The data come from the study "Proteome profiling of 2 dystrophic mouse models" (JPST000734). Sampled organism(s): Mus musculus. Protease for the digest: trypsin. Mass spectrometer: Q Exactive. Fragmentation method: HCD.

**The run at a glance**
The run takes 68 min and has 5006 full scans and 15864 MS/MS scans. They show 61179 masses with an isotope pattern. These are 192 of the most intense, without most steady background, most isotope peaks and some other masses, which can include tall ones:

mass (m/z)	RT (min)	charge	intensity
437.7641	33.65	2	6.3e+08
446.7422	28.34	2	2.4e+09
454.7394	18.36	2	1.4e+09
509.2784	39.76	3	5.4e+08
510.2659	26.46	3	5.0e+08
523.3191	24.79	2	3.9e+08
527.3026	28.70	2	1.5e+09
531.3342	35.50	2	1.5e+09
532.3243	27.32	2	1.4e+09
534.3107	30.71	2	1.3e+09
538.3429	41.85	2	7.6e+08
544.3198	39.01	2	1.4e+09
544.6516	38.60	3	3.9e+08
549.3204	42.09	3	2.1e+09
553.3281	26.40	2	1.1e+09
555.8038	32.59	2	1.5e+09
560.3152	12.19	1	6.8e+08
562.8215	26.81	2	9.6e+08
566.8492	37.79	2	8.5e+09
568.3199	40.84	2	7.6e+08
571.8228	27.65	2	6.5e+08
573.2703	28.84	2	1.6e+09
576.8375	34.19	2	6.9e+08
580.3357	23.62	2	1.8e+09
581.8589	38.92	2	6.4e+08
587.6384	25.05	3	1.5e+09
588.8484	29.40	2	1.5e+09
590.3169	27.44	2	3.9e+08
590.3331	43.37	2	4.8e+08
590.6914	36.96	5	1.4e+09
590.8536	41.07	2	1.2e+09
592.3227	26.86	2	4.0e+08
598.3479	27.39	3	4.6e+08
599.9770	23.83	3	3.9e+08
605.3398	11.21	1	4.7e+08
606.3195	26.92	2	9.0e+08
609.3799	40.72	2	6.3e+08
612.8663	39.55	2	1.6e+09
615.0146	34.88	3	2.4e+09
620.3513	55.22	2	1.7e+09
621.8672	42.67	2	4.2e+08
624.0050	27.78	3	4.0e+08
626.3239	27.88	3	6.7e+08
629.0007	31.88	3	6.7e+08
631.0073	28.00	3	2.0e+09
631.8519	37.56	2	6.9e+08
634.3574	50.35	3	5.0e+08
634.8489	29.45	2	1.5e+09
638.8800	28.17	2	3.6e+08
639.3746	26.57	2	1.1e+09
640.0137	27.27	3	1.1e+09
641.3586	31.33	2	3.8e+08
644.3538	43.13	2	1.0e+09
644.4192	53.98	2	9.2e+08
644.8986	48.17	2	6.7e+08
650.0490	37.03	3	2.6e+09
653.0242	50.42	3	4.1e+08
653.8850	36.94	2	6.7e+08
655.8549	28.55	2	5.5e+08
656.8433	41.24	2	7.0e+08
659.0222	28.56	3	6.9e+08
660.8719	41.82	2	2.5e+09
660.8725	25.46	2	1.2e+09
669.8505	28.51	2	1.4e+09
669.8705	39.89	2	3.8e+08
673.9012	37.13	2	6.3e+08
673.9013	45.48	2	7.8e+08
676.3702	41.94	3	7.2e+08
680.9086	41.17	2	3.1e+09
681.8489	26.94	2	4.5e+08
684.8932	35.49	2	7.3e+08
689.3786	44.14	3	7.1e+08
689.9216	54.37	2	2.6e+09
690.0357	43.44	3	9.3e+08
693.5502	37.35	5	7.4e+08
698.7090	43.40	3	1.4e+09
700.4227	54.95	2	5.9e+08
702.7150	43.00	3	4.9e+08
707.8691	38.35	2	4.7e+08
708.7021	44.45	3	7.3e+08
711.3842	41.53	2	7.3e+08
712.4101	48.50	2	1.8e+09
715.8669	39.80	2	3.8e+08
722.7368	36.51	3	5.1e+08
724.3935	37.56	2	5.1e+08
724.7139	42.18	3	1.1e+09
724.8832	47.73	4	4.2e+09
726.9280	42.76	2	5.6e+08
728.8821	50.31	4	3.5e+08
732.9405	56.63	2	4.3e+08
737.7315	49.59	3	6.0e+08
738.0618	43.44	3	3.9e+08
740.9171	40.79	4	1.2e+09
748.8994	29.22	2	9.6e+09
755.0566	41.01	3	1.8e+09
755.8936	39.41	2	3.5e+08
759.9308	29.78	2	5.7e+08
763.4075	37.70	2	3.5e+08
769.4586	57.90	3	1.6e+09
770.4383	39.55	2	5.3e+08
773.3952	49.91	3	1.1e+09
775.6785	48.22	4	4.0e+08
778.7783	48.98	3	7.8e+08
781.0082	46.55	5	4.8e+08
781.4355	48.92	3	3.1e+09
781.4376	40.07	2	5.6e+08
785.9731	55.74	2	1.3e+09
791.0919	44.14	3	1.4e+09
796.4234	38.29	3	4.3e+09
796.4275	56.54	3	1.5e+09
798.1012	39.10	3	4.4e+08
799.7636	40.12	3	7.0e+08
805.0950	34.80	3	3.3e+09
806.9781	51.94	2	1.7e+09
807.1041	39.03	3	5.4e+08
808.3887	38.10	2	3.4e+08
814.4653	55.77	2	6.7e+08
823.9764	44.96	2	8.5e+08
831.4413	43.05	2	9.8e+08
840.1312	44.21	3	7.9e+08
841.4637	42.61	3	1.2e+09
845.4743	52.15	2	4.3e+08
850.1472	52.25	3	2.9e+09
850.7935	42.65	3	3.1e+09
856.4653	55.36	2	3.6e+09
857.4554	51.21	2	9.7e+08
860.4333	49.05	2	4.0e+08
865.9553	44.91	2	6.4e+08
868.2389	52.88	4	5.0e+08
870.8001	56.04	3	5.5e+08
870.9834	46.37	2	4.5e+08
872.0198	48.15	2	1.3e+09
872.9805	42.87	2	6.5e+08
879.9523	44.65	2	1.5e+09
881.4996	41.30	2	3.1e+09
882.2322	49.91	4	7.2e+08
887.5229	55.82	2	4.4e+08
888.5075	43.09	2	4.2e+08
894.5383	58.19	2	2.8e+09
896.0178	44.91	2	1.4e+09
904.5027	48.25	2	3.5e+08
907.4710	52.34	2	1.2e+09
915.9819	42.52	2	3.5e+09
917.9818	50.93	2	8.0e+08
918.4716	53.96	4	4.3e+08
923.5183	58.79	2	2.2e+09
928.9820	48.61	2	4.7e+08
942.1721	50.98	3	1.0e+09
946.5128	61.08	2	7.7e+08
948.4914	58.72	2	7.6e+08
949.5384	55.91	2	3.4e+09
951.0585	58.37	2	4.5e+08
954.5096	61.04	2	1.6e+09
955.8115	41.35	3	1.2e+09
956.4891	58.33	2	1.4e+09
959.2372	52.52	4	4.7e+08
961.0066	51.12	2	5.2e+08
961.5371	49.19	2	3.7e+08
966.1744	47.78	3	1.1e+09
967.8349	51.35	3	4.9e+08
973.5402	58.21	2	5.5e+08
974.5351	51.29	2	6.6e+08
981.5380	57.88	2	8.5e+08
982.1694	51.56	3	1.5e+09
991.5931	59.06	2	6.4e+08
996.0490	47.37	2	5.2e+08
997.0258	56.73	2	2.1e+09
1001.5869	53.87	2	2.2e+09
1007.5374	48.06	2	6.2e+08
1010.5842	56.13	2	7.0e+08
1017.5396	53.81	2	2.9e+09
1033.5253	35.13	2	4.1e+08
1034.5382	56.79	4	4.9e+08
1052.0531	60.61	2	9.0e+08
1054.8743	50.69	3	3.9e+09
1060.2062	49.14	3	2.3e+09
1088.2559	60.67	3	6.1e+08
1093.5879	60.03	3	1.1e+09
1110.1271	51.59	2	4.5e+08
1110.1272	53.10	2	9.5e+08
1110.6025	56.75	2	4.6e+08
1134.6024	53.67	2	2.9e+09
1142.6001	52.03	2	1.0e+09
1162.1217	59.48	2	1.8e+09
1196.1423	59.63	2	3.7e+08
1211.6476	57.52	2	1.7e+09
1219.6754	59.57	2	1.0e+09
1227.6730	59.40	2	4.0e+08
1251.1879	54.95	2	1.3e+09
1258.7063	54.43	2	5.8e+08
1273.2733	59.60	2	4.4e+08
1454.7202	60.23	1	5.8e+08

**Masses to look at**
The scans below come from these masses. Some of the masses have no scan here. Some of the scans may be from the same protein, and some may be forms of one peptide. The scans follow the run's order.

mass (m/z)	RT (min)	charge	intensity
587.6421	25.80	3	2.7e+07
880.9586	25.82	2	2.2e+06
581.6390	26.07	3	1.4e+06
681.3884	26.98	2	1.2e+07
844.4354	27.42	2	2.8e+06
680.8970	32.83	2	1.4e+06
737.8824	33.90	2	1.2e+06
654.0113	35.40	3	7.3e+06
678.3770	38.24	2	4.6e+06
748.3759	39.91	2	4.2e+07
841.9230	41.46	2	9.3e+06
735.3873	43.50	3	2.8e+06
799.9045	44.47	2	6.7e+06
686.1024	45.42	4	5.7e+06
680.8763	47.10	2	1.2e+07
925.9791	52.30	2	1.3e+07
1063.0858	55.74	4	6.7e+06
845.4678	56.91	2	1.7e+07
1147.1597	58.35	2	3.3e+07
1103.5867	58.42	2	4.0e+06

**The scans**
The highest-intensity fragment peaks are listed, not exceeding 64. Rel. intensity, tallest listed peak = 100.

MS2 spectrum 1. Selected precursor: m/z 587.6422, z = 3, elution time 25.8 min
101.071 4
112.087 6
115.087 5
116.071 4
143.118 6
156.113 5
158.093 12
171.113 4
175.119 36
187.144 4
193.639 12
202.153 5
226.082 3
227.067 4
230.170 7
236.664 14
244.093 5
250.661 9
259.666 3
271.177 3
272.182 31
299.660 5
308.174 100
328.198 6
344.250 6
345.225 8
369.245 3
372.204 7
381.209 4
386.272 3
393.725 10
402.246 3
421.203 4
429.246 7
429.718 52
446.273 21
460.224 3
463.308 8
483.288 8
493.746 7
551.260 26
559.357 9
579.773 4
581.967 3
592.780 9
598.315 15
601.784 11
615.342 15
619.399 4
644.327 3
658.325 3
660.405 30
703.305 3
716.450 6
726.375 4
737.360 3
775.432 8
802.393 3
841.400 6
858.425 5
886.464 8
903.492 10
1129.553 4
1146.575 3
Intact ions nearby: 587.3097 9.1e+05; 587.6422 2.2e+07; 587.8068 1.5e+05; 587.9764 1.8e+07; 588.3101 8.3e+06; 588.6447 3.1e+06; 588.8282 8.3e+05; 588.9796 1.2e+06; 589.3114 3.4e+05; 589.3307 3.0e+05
Explained peaks:
101.071 → immonium Q
112.087 → immonium R-NH3
143.118 → int(GL-CO)
158.093 → y1-NH3
171.113 → int(GL)
175.119 → y1
193.639 → b1++
230.170 → whole tag
244.093 → int(DQ)
250.661 → b2++
271.177 → y2-NH3
299.660 → b3-NH3++
308.174 → b3++
328.198 → y3-NH3
345.225 → y3
372.204 → b4++
386.272 → b1
421.203 → b5-NH3++
429.246 → y4-NH3
429.718 → b5++
446.273 → y4
483.288 → b2-NH3
493.746 → b6++
551.260 → b7++
559.357 → y5
581.967 → precursor-NH3+++
592.780 → b8-H2O++
598.315 → b3-NH3
601.784 → b8++
615.342 → b3
658.325 → b9++
660.405 → y6
726.375 → b4-NH3
737.360 → b11++
775.432 → y7
841.400 → b5-NH3
858.425 → b5
886.464 → y8-NH3
903.492 → y8
1129.553 → y10-NH3
1146.575 → y10
First choice: (+229.16)-RNDQDQDTITGLR
Reliability: secure
Lower-ranked matches: none in contention
Protein: Nebulin (Neb, A0A571BF58)

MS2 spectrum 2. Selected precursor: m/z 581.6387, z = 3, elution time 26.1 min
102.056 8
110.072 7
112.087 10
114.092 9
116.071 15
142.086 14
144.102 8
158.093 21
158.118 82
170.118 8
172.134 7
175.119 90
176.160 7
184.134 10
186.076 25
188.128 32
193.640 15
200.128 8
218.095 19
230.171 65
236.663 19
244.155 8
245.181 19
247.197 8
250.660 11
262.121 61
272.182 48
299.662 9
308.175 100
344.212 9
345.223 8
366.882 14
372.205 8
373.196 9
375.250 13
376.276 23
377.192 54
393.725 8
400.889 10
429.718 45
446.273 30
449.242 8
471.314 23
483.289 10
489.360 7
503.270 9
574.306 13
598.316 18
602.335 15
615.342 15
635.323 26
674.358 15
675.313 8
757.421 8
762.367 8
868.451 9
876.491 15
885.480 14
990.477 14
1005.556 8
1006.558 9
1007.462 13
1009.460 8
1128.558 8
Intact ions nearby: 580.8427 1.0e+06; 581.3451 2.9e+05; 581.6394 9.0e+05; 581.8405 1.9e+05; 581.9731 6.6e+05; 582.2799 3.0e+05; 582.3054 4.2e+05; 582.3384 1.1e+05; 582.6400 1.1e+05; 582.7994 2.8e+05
Relative to scan 1, the neutral mass is about 18.01 Da lighter. The peaks in common include scan 1's b2++, b3, b3++, b4++, b5++, y1, y3 and y4. Shifted by that mass: that scan's y7 to 757.421, y8 to 885.480, y10 to 1128.558.
Explained peaks:
112.087 → immonium R-NH3
158.093 → y1-NH3
175.119 → y1
193.640 → b1++
230.171 → whole tag
250.660 → b2++
299.662 → b3-NH3++
308.175 → b3++
345.223 → y3
372.205 → b4++
429.718 → b5++
446.273 → y4
483.289 → b2-NH3
598.316 → b3-NH3
615.342 → b3
757.421 → y7
868.451 → y8-NH3
885.480 → y8
1128.558 → y10
First choice: (+229.16)-RNDQDQD(-18.01)TITGLR
Reliability: favoured
Lower-ranked matches: (+229.16)-RNDQDQDT(-18.01)ITGLR (outside chance)
Protein: Nebulin (Neb, A0A571BF58)

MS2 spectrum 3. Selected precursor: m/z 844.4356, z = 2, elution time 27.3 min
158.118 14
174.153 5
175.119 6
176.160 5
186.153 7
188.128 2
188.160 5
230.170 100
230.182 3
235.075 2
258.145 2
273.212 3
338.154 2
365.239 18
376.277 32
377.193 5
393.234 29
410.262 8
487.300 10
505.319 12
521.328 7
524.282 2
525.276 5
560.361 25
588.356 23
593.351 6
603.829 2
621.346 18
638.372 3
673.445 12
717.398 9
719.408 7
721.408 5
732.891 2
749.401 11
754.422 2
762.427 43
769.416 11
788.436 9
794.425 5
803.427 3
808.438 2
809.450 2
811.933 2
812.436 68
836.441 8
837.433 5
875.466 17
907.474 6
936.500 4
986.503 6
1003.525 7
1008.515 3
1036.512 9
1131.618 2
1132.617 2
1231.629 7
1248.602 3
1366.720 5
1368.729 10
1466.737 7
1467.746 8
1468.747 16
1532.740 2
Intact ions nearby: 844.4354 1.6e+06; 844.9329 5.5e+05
Explained peaks:
230.170 → whole tag
365.239 → a1
376.277 → y1
393.234 → b1
505.319 → y2
588.356 → y3-CH4SO
593.351 → a2
621.346 → b2
717.398 → y4-CH4SO
721.408 → a3
749.401 → b3
788.436 → y5-CH4SO
808.438 → a4
812.436 → precursor-CH4SO++
836.441 → b4
875.466 → y6-CH4SO
907.474 → b5
1003.525 → y7-CH4SO
1008.515 → a6
1036.512 → b6
1248.602 → b8-CH4SO
First choice: (+229.16)-YK(+100.02)QSAEM(+15.99)EK(+229.16)
Reliability: probable
Lower-ranked matches: none in contention
Protein: Nebulin (Neb, A0A571BF58)

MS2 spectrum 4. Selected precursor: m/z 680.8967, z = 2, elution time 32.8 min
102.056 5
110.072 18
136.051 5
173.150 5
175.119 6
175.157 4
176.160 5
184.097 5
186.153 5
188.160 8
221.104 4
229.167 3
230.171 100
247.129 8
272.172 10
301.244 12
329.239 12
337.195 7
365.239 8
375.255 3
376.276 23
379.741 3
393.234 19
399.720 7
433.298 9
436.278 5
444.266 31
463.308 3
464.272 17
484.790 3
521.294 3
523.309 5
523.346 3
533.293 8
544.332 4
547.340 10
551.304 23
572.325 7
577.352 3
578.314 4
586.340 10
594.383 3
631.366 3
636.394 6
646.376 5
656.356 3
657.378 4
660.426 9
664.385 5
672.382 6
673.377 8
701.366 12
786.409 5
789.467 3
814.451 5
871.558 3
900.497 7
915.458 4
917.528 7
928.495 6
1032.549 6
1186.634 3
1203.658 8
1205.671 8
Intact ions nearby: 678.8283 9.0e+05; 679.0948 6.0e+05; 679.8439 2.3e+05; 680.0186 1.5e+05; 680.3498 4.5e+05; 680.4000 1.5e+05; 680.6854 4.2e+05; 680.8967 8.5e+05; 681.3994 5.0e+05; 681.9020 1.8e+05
Explained peaks:
102.056 → immonium E
230.171 → whole tag
301.244 → a1
329.239 → b1
376.276 → y1
433.298 → y2
444.266 → b2
544.332 → a3
547.340 → y3
572.325 → b3
660.426 → y4
672.382 → precursor-NH3++
673.377 → a4
701.366 → b4
789.467 → y5
814.451 → b5
900.497 → y6-NH3
917.528 → y6
928.495 → b6
1032.549 → y7
First choice: (+229.16)-VDQELNGK(+229.16)
Reliability: secure
Lower-ranked matches: none in contention
Protein: BCL2/adenovirus E1B 19 kDa protein-interacting protein 2 (Bnip2, O54940)

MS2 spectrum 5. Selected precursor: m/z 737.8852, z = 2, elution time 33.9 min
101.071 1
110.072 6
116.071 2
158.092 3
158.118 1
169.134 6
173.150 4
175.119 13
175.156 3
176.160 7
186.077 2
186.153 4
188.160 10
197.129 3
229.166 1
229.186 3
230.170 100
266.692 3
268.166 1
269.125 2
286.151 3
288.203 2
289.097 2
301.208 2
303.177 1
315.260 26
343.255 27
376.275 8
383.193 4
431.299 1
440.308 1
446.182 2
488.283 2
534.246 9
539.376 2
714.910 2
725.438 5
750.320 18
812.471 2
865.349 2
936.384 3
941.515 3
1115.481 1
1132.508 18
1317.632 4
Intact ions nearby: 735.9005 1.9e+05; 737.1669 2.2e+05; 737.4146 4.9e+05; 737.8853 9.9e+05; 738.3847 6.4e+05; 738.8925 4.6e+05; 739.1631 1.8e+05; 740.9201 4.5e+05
Explained peaks:
101.071 → immonium Q
158.092 → y1-NH3
169.134 → int(PV-CO)
175.119 → y1
197.129 → int(PV)
230.170 → whole tag
268.166 → int(PVA)
286.151 → y2-NH3
289.097 → int(C(+57.02)Q)
303.177 → y2
315.260 → a1
343.255 → b1
383.193 → int(PVAD)
440.308 → b2
446.182 → y3-NH3
534.246 → y4
539.376 → b3
725.438 → b5
750.320 → y6
812.471 → b6
865.349 → y7
936.384 → y8
941.515 → b7
1115.481 → y10-NH3
1132.508 → y10
First choice: (+229.16)-LPVADSEAC(+57.02)QR
Reliability: probable
Lower-ranked matches: none in contention
Protein: Complement C1r-A subcomponent (C1ra, Q8CG16)

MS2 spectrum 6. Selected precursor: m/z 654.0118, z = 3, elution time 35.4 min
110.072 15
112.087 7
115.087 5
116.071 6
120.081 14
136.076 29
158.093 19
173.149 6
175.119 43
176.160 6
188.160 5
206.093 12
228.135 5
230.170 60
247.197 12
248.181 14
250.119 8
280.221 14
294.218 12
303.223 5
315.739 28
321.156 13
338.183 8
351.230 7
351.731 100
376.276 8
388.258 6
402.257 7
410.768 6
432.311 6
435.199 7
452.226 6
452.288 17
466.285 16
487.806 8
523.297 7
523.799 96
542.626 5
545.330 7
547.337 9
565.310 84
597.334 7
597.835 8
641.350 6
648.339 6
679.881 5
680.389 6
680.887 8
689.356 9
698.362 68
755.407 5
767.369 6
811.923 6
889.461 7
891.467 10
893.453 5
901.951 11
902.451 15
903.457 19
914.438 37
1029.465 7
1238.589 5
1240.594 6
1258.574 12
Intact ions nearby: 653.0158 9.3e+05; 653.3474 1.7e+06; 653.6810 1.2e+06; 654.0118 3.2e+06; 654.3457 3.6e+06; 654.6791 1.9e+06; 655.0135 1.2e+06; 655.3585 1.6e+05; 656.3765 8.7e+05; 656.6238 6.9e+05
Explained peaks:
112.087 → immonium R-NH3
120.081 → immonium F
136.076 → immonium Y
158.093 → y1-NH3
175.119 → y1
228.135 → int(IN)
230.170 → whole tag
294.218 → b1++
321.156 → y2-NH3
338.183 → y2
351.731 → b2++
402.257 → b3++
435.199 → y3-NH3
452.226 → y3
466.285 → b4++
523.799 → b5++
565.310 → y4
597.334 → b6++
597.835 → b6++ isotope
648.339 → precursor-NH3+++
689.356 → b8-H2O++
698.362 → b8++
767.369 → y6
811.923 → b10++
893.453 → b11++
914.438 → y7
1029.465 → y8
1258.574 → y10
First choice: (+229.16)-K(+229.16)N(+0.98)TQDFSDINYR
Reliability: secure
Lower-ranked matches: none in contention
Protein: Nebulin (Neb, A0A571BF58)

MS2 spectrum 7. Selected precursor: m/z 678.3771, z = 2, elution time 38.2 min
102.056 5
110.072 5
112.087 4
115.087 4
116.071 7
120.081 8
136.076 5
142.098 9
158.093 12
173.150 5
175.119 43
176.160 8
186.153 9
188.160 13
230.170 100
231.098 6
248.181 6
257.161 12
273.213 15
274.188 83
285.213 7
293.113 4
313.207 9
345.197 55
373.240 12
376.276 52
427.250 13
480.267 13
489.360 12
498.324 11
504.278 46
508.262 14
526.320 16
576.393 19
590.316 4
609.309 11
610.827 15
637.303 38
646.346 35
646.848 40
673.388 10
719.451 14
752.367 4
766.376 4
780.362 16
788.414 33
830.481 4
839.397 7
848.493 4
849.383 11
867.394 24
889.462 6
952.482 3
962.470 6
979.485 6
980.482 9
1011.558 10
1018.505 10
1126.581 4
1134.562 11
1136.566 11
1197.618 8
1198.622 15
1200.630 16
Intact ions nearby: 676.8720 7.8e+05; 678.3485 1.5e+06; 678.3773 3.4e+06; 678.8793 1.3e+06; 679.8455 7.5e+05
Explained peaks:
102.056 → immonium E
136.076 → immonium Y
230.170 → whole tag
345.197 → b1
376.276 → y1
480.267 → a2
489.360 → y2
508.262 → b2
576.393 → y3
609.309 → a3
637.303 → b3
719.451 → y4
752.367 → a4
780.362 → b4
830.481 → y5-H2O
839.397 → a5
848.493 → y5
849.383 → b5-H2O
867.394 → b5
952.482 → a6
962.470 → b6-H2O
980.482 → b6
1011.558 → y6
First choice: (+229.16)-DYEE(+14.02)SIK(+229.16)
Reliability: probable
Lower-ranked matches: none in contention
Protein: Nebulin (Neb, A0A571BF58)

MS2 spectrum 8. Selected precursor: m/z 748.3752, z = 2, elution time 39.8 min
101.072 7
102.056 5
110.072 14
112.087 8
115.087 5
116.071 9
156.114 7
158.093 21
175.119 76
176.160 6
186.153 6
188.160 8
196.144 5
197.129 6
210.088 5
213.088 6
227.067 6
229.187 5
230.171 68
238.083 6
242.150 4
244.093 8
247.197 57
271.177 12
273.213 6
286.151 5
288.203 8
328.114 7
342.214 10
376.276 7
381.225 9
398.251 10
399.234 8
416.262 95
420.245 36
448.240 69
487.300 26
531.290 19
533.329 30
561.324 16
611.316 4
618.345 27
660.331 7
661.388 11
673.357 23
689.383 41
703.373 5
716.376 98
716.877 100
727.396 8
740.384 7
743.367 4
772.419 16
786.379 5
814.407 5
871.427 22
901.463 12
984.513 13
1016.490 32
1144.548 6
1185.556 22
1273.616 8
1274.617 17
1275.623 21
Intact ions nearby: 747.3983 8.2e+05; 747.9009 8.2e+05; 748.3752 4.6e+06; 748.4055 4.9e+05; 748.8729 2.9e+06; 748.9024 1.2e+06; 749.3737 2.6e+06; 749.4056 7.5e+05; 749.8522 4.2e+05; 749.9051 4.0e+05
Explained peaks:
101.072 → immonium Q
102.056 → immonium E
112.087 → immonium R-NH3
158.093 → y1-NH3
175.119 → y1
230.171 → whole tag
242.150 → int(IGA)
271.177 → y2-NH3
288.203 → y2
398.251 → y3-H2O
399.234 → y3-NH3
416.262 → y3
420.245 → a1
448.240 → b1
531.290 → y4
533.329 → a2
561.324 → b2
618.345 → b3
660.331 → y5
661.388 → a4
689.383 → b4
716.376 → precursor-CH4SO++
716.877 → precursor-CH4SO++ isotope
743.367 → y6-CH4SO
772.419 → b5-CH4SO
814.407 → y7-CH4SO
871.427 → y8-CH4SO
901.463 → b6-CH4SO
984.513 → y9-CH4SO
1016.490 → b7-CH4SO
1144.548 → b8-CH4SO
First choice: (+229.16)-W(+31.99)IGAM(+15.99)EDQLR
Reliability: probable
Lower-ranked matches: none in contention
Protein: Spectrin beta chain, erythrocytic (Sptb, P15508)

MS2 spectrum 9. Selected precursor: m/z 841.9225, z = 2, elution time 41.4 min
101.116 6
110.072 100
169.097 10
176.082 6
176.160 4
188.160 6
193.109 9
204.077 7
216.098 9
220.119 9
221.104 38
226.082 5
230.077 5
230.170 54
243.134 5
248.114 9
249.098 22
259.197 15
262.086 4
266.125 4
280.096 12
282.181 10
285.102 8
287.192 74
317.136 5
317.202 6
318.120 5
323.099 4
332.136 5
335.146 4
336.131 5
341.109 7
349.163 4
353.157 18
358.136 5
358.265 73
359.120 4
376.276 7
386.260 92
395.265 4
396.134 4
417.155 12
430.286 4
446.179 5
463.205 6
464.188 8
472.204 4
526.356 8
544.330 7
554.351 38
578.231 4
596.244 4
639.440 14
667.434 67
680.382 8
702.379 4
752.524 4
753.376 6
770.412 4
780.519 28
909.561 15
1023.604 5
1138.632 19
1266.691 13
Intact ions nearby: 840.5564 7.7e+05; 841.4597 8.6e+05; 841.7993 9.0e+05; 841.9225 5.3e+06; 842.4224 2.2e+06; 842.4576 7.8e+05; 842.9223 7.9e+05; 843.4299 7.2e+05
Explained peaks:
110.072 → immonium H
169.097 → int(PA)
216.098 → y2-CH4SO
230.077 → int(ND)
230.170 → whole tag
243.134 → int(IE)
259.197 → a1
262.086 → y2-H2O
266.125 → int(QH)
280.096 → y2
282.181 → int(PAL)
285.102 → int(HM(+15.99))
287.192 → b1
341.109 → int(END-H2O)
353.157 → y3-CH4SO
358.136 → int(NDQ)
358.265 → a2
359.120 → int(END)
386.260 → b2
395.265 → int(PALI)
417.155 → y3
472.204 → int(IEND)
526.356 → a4
554.351 → b4
596.244 → y5-CH4SO
639.440 → a5
667.434 → b5
702.379 → b11++
752.524 → a6
780.519 → b6
909.561 → b7
1023.604 → b8
1138.632 → b9
1266.691 → b10
First choice: (+229.16)-GVPALIENDQHM(+15.99)N
Reliability: secure
Lower-ranked matches: none in contention
Protein: Glycogen debranching enzyme (Agl, F8VPN4)

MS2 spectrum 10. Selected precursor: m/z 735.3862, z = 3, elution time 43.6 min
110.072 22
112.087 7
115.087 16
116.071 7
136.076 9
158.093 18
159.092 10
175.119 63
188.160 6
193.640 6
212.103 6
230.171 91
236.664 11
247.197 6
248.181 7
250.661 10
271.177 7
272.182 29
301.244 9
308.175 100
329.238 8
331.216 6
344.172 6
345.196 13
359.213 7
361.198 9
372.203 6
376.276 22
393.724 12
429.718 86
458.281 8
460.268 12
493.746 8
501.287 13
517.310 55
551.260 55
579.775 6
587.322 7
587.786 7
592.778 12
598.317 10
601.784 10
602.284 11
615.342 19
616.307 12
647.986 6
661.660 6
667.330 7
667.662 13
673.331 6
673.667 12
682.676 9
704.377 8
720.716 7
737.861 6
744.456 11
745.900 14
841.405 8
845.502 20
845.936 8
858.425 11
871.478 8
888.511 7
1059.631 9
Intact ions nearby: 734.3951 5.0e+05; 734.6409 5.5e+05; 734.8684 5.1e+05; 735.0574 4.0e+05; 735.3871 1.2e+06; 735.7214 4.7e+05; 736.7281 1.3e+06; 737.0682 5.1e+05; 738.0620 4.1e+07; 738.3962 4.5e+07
Explained peaks:
112.087 → immonium R-NH3
158.093 → y1-NH3
159.092 → immonium W
175.119 → y1
193.640 → b1++
230.171 → whole tag
250.661 → b2++
308.175 → b3++
344.172 → y2-NH3
361.198 → y2
372.203 → b4++
429.718 → b5++
460.268 → y3
493.746 → b6++
551.260 → b7++
592.778 → b8-H2O++
598.317 → b3-NH3
601.784 → b8++
602.284 → b8++ isotope
615.342 → b3
841.405 → b5-NH3
858.425 → b5
First choice: (+229.16)-RNDQDQDTITGLRVWR selected as M+2
Reliability: probable
Lower-ranked matches: (+229.16)-RNDQDQ(+0.98)DTITGLRVWR selected as M+1 (outside chance)
Protein: Nebulin (Neb, A0A571BF58)

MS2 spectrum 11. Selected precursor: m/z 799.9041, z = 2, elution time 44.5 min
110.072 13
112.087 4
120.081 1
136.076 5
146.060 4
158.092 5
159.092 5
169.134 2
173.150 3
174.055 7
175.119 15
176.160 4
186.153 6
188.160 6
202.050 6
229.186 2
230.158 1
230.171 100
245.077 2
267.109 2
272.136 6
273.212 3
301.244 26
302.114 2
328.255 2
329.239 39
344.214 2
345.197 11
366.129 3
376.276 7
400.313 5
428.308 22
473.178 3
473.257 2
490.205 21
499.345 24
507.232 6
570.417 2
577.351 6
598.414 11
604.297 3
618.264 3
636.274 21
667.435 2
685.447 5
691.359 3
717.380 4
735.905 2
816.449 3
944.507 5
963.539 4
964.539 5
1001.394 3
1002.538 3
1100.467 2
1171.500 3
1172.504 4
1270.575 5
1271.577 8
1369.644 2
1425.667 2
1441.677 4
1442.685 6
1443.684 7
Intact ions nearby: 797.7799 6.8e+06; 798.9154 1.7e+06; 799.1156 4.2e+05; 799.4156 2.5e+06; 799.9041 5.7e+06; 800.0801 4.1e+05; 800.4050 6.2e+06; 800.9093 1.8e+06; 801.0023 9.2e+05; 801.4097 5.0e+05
Explained peaks:
112.087 → immonium R-NH3
136.076 → immonium Y
158.092 → y1-NH3
159.092 → immonium W
175.119 → y1
230.171 → whole tag
245.077 → int(DE)
272.136 → y2-NH3
301.244 → a1
329.239 → b1
366.129 → int(SYD)
400.313 → a2
428.308 → b2
490.205 → y3-NH3
499.345 → b3
507.232 → y3
570.417 → a4
598.414 → b4
618.264 → y4-H2O
636.274 → y4
667.435 → b5-H2O
685.447 → b5
963.539 → b7
964.539 → b7 isotope
1001.394 → y7
1100.467 → y8
1171.500 → y9
1172.504 → y9 isotope
1270.575 → y10
First choice: (+229.16)-VVAVSYDEW(+31.99)NR
Reliability: probable
Lower-ranked matches: none in contention
Protein: Glycogen debranching enzyme (Agl, F8VPN4)

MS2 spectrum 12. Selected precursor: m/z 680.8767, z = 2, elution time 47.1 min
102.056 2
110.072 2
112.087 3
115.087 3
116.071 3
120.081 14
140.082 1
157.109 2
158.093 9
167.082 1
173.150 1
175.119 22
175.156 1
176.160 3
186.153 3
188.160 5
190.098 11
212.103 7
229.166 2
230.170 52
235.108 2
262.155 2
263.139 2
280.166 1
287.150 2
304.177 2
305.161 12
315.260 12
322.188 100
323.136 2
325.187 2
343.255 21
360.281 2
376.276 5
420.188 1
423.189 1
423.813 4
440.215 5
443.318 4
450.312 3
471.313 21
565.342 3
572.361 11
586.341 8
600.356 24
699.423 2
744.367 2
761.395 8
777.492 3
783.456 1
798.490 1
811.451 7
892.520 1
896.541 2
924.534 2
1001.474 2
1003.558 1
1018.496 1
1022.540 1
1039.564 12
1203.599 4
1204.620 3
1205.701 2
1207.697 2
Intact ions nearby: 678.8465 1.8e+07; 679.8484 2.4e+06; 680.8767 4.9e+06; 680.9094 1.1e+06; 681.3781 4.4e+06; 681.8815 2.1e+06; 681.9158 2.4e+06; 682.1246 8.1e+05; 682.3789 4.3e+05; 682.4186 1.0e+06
Explained peaks:
102.056 → immonium E
112.087 → immonium R-NH3
120.081 → immonium F
157.109 → y1-H2O
158.093 → y1-NH3
175.119 → y1
212.103 → int(PN)
230.170 → whole tag
304.177 → y2-H2O
305.161 → y2-NH3
315.260 → a1
322.188 → y2
325.187 → int(PNL)
343.255 → b1
420.188 → y3-NH3
440.215 → int(PNLD)
443.318 → a2
471.313 → b2
572.361 → a3
600.356 → b3
744.367 → y6-NH3
761.395 → y6
783.456 → a5
811.451 → b5
896.541 → a6
924.534 → b6
1001.474 → y8-NH3
1018.496 → y8
1022.540 → b7-NH3
1039.564 → b7
First choice: (+229.16)-LQEPNLDFR
Reliability: secure
Lower-ranked matches: none in contention
Protein: MKIAA0225 protein (Nup205, Q6ZQG1)

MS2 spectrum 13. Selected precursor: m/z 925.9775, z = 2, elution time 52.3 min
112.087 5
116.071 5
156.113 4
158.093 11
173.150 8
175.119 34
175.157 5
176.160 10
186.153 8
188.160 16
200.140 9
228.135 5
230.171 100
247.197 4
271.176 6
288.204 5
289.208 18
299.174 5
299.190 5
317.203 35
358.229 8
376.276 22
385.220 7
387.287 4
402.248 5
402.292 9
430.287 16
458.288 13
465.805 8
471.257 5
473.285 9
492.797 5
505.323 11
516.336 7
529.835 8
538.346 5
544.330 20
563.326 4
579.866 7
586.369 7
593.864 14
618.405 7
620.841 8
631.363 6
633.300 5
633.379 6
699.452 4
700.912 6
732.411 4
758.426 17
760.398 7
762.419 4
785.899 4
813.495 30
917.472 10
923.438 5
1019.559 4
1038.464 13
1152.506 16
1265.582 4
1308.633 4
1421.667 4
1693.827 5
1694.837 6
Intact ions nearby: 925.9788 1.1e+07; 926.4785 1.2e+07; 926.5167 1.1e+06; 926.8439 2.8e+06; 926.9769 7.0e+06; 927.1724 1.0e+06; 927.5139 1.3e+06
Explained peaks:
112.087 → immonium R-NH3
158.093 → y1-NH3
175.119 → y1
200.140 → int(LN-CO)
228.135 → int(LN)
230.171 → whole tag
271.176 → y2-NH3
288.204 → y2
289.208 → a1
299.174 → int(LAN)
317.203 → b1
385.220 → y3-NH3
402.248 → y3
402.292 → a2
430.287 → b2
473.285 → y4
516.336 → a3
544.330 → b3
586.369 → y5
631.363 → b4
699.452 → y6
732.411 → a5
760.398 → b5
813.495 → y7
917.472 → precursor-NH3++
923.438 → b6
1038.464 → b7
1152.506 → b8
1265.582 → b9
1421.667 → y12
First choice: (+229.16)-SLNSEM(+31.99)DNILANLR
Reliability: probable
Lower-ranked matches: none in contention
Protein: Trifunctional enzyme subunit alpha, mitochondrial (Hadha, Q8BMS1)

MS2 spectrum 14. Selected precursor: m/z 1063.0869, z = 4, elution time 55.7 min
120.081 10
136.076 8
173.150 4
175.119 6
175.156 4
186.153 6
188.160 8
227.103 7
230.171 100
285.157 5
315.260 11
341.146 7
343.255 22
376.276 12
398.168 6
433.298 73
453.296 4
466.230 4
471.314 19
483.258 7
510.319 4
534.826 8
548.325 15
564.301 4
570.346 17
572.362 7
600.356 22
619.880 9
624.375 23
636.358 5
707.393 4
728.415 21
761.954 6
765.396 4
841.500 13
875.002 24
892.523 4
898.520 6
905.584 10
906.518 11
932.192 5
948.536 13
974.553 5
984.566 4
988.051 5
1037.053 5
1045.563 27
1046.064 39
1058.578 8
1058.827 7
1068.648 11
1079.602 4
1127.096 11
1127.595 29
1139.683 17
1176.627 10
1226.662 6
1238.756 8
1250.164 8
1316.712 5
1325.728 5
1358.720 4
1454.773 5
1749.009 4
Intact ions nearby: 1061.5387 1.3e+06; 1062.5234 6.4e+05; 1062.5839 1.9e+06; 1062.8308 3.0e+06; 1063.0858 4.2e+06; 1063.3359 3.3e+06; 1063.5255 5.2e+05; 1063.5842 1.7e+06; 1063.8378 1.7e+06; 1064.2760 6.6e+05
Explained peaks:
120.081 → immonium F
136.076 → immonium Y
227.103 → int(PE)
230.171 → whole tag
285.157 → int(LGN)
315.260 → a1
341.146 → int(PEN)
343.255 → b1
376.276 → y1
398.168 → int(PENG)
433.298 → y2
453.296 → y4++
471.314 → b2
534.826 → y5++
548.325 → y3
570.346 → y6++
572.362 → a3
600.356 → b3
619.880 → y7++
636.358 → int(K(+229.16)YD)
707.393 → int(AYK(+229.16)D)
728.415 → b4
761.954 → y10++
765.396 → int(EK(+229.16)YD)
841.500 → b5
875.002 → y12++
898.520 → b6
905.584 → y4
906.518 → b12++
948.536 → y13++
988.051 → b13++
1037.053 → b14-NH3++
1045.563 → b14++
1046.064 → b14++ isotope
1068.648 → y5
1079.602 → y15++
1127.096 → b15++
1127.595 → b8
1139.683 → y6
1176.627 → b16++
1226.662 → b9
1238.756 → y7
1250.164 → b17++
1325.728 → b10
1454.773 → b11
1749.009 → y12
First choice: (+229.16)-LQEQLGNDVVEK(+229.16)YDYVFPENGLVAYK(+229.16)DGK(+229.16) selected as M+2
Reliability: secure
Lower-ranked matches: none in contention
Protein: Phosphomannomutase 2 (Pmm2, Q9Z2M7)

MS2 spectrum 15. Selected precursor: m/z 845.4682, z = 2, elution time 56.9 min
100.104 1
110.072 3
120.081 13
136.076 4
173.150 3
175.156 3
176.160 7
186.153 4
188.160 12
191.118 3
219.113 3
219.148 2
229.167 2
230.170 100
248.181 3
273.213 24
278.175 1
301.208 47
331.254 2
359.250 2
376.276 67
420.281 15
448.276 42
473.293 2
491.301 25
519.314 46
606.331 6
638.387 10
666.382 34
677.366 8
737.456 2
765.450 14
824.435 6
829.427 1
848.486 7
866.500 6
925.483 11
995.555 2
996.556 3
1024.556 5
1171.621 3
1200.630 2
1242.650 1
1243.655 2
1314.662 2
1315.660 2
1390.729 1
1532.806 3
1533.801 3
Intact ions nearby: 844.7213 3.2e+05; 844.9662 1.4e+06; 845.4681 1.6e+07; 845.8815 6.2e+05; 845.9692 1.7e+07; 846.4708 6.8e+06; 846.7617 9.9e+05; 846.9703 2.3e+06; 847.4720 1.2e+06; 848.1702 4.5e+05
Explained peaks:
120.081 → immonium F
191.118 → int(FA-CO)
219.113 → int(FA)
230.170 → whole tag
273.213 → a1
301.208 → b1
359.250 → y1-NH3
376.276 → y1
420.281 → a2
448.276 → b2
473.293 → y2-H2O
491.301 → y2
519.314 → b3
606.331 → y3
638.387 → a4
666.382 → b4
677.366 → y4
737.456 → a5
765.450 → b5
824.435 → y5
848.486 → b6-H2O
866.500 → b6
925.483 → y6
995.555 → b7-H2O
1024.556 → y7
1171.621 → y8
1242.650 → y9
1314.662 → b10
1315.660 → b10 isotope
First choice: (+229.16)-AFAFVTFADDK(+229.16)
Reliability: secure
Lower-ranked matches: none in contention
Protein: TAR DNA-binding protein 43 (Tardbp, Q921F2)

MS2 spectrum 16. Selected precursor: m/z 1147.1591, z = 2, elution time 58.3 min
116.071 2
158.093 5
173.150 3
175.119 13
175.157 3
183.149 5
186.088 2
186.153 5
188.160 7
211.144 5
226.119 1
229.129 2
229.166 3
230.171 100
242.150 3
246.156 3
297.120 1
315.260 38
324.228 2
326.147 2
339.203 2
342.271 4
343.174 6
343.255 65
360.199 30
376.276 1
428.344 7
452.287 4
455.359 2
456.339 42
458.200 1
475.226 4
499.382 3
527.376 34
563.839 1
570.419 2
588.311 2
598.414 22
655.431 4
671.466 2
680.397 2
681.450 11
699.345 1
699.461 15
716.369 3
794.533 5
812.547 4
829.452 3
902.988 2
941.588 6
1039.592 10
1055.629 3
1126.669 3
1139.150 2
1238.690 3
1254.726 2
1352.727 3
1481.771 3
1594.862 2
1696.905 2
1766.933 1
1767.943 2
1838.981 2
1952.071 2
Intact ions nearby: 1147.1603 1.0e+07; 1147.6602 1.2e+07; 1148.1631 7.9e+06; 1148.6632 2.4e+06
Explained peaks:
158.093 → y1-NH3
175.119 → y1
183.149 → int(PI-CO)
186.088 → int(NA)
211.144 → int(PI)
226.119 → int(QP)
229.129 → y2-NH3
230.171 → whole tag
242.150 → int(LQ)
246.156 → y2
315.260 → a1
324.228 → int(PIL)
339.203 → int(QPI)
343.174 → y3-NH3
343.255 → b1
360.199 → y3
428.344 → a2
452.287 → int(QPIL)
456.339 → b2
458.200 → y4-NH3
475.226 → y4
499.382 → a3
527.376 → b3
570.419 → a4
588.311 → y5
598.414 → b4
671.466 → a5
680.397 → int(PILQID)
681.450 → b5-H2O
699.345 → y6-NH3
699.461 → b5
716.369 → y6
794.533 → b6-H2O
812.547 → b6
829.452 → y7
941.588 → b7
1039.592 → y9
1055.629 → b8
1126.669 → b9
1238.690 → y11
1254.726 → b10
1352.727 → y12
1481.771 → y13
1594.862 → y14
1766.933 → y16
1767.943 → y16 isotope
First choice: (+229.16)-IIAATIENAQPILQIDNAR
Reliability: secure
Lower-ranked matches: none in contention
Protein: Keratin, type I cytoskeletal 16 (KRT16, P08779, Homo sapiens) (or a close relative), a common contaminant

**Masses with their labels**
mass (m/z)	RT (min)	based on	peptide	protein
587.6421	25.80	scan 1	(+229.16)-RNDQDQDTITGLR	Neb
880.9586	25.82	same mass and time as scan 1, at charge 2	(+229.16)-RNDQDQDTITGLR	Neb
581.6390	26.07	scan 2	(+229.16)-RNDQDQD(-18.01)TITGLR (site uncertain)	Neb
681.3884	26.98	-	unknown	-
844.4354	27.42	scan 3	(+229.16)-YK(+100.02)QSAEM(+15.99)EK(+229.16)	Neb
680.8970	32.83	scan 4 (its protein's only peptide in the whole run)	(+229.16)-VDQELNGK(+229.16)	Bnip2 (rests on one peptide)
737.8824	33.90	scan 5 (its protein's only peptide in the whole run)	(+229.16)-LPVADSEAC(+57.02)QR	C1ra (rests on one peptide)
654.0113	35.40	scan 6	(+229.16)-K(+229.16)N(+0.98)TQDFSDINYR	Neb
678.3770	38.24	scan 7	(+229.16)-DYEE(+14.02)SIK(+229.16)	Neb
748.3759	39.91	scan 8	(+229.16)-W(+31.99)IGAM(+15.99)EDQLR	Sptb
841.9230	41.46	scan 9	(+229.16)-GVPALIENDQHM(+15.99)N	Agl
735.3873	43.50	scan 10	(+229.16)-RNDQDQDTITGLRVWR selected as M+2	Neb
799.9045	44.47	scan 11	(+229.16)-VVAVSYDEW(+31.99)NR	Agl
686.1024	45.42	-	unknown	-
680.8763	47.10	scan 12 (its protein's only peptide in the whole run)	(+229.16)-LQEPNLDFR	Nup205 (rests on one peptide)
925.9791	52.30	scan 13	(+229.16)-SLNSEM(+31.99)DNILANLR	Hadha
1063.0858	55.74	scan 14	(+229.16)-LQEQLGNDVVEK(+229.16)YDYVFPENGLVAYK(+229.16)DGK(+229.16) selected as M+2	Pmm2
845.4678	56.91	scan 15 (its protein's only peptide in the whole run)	(+229.16)-AFAFVTFADDK(+229.16)	Tardbp (rests on one peptide)
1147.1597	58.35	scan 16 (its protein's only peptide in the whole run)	(+229.16)-IIAATIENAQPILQIDNAR	KRT16 of Homo sapiens (or a close relative), a contaminant (rests on one peptide)
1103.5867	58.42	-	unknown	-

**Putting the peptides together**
- Scans 1, 2, 3, 6, 7 and 10: 5 peptides of Nebulin (Neb, A0A571BF58). These scans cover residues 6699-6705, 6808-6816, 7315-7326 and 7339-7354 of its 7523 residues.
- Scans 9 and 11: 2 peptides of Glycogen debranching enzyme (Agl, F8VPN4). These scans cover residues 270-282 and 1319-1329 of its 1532 residues.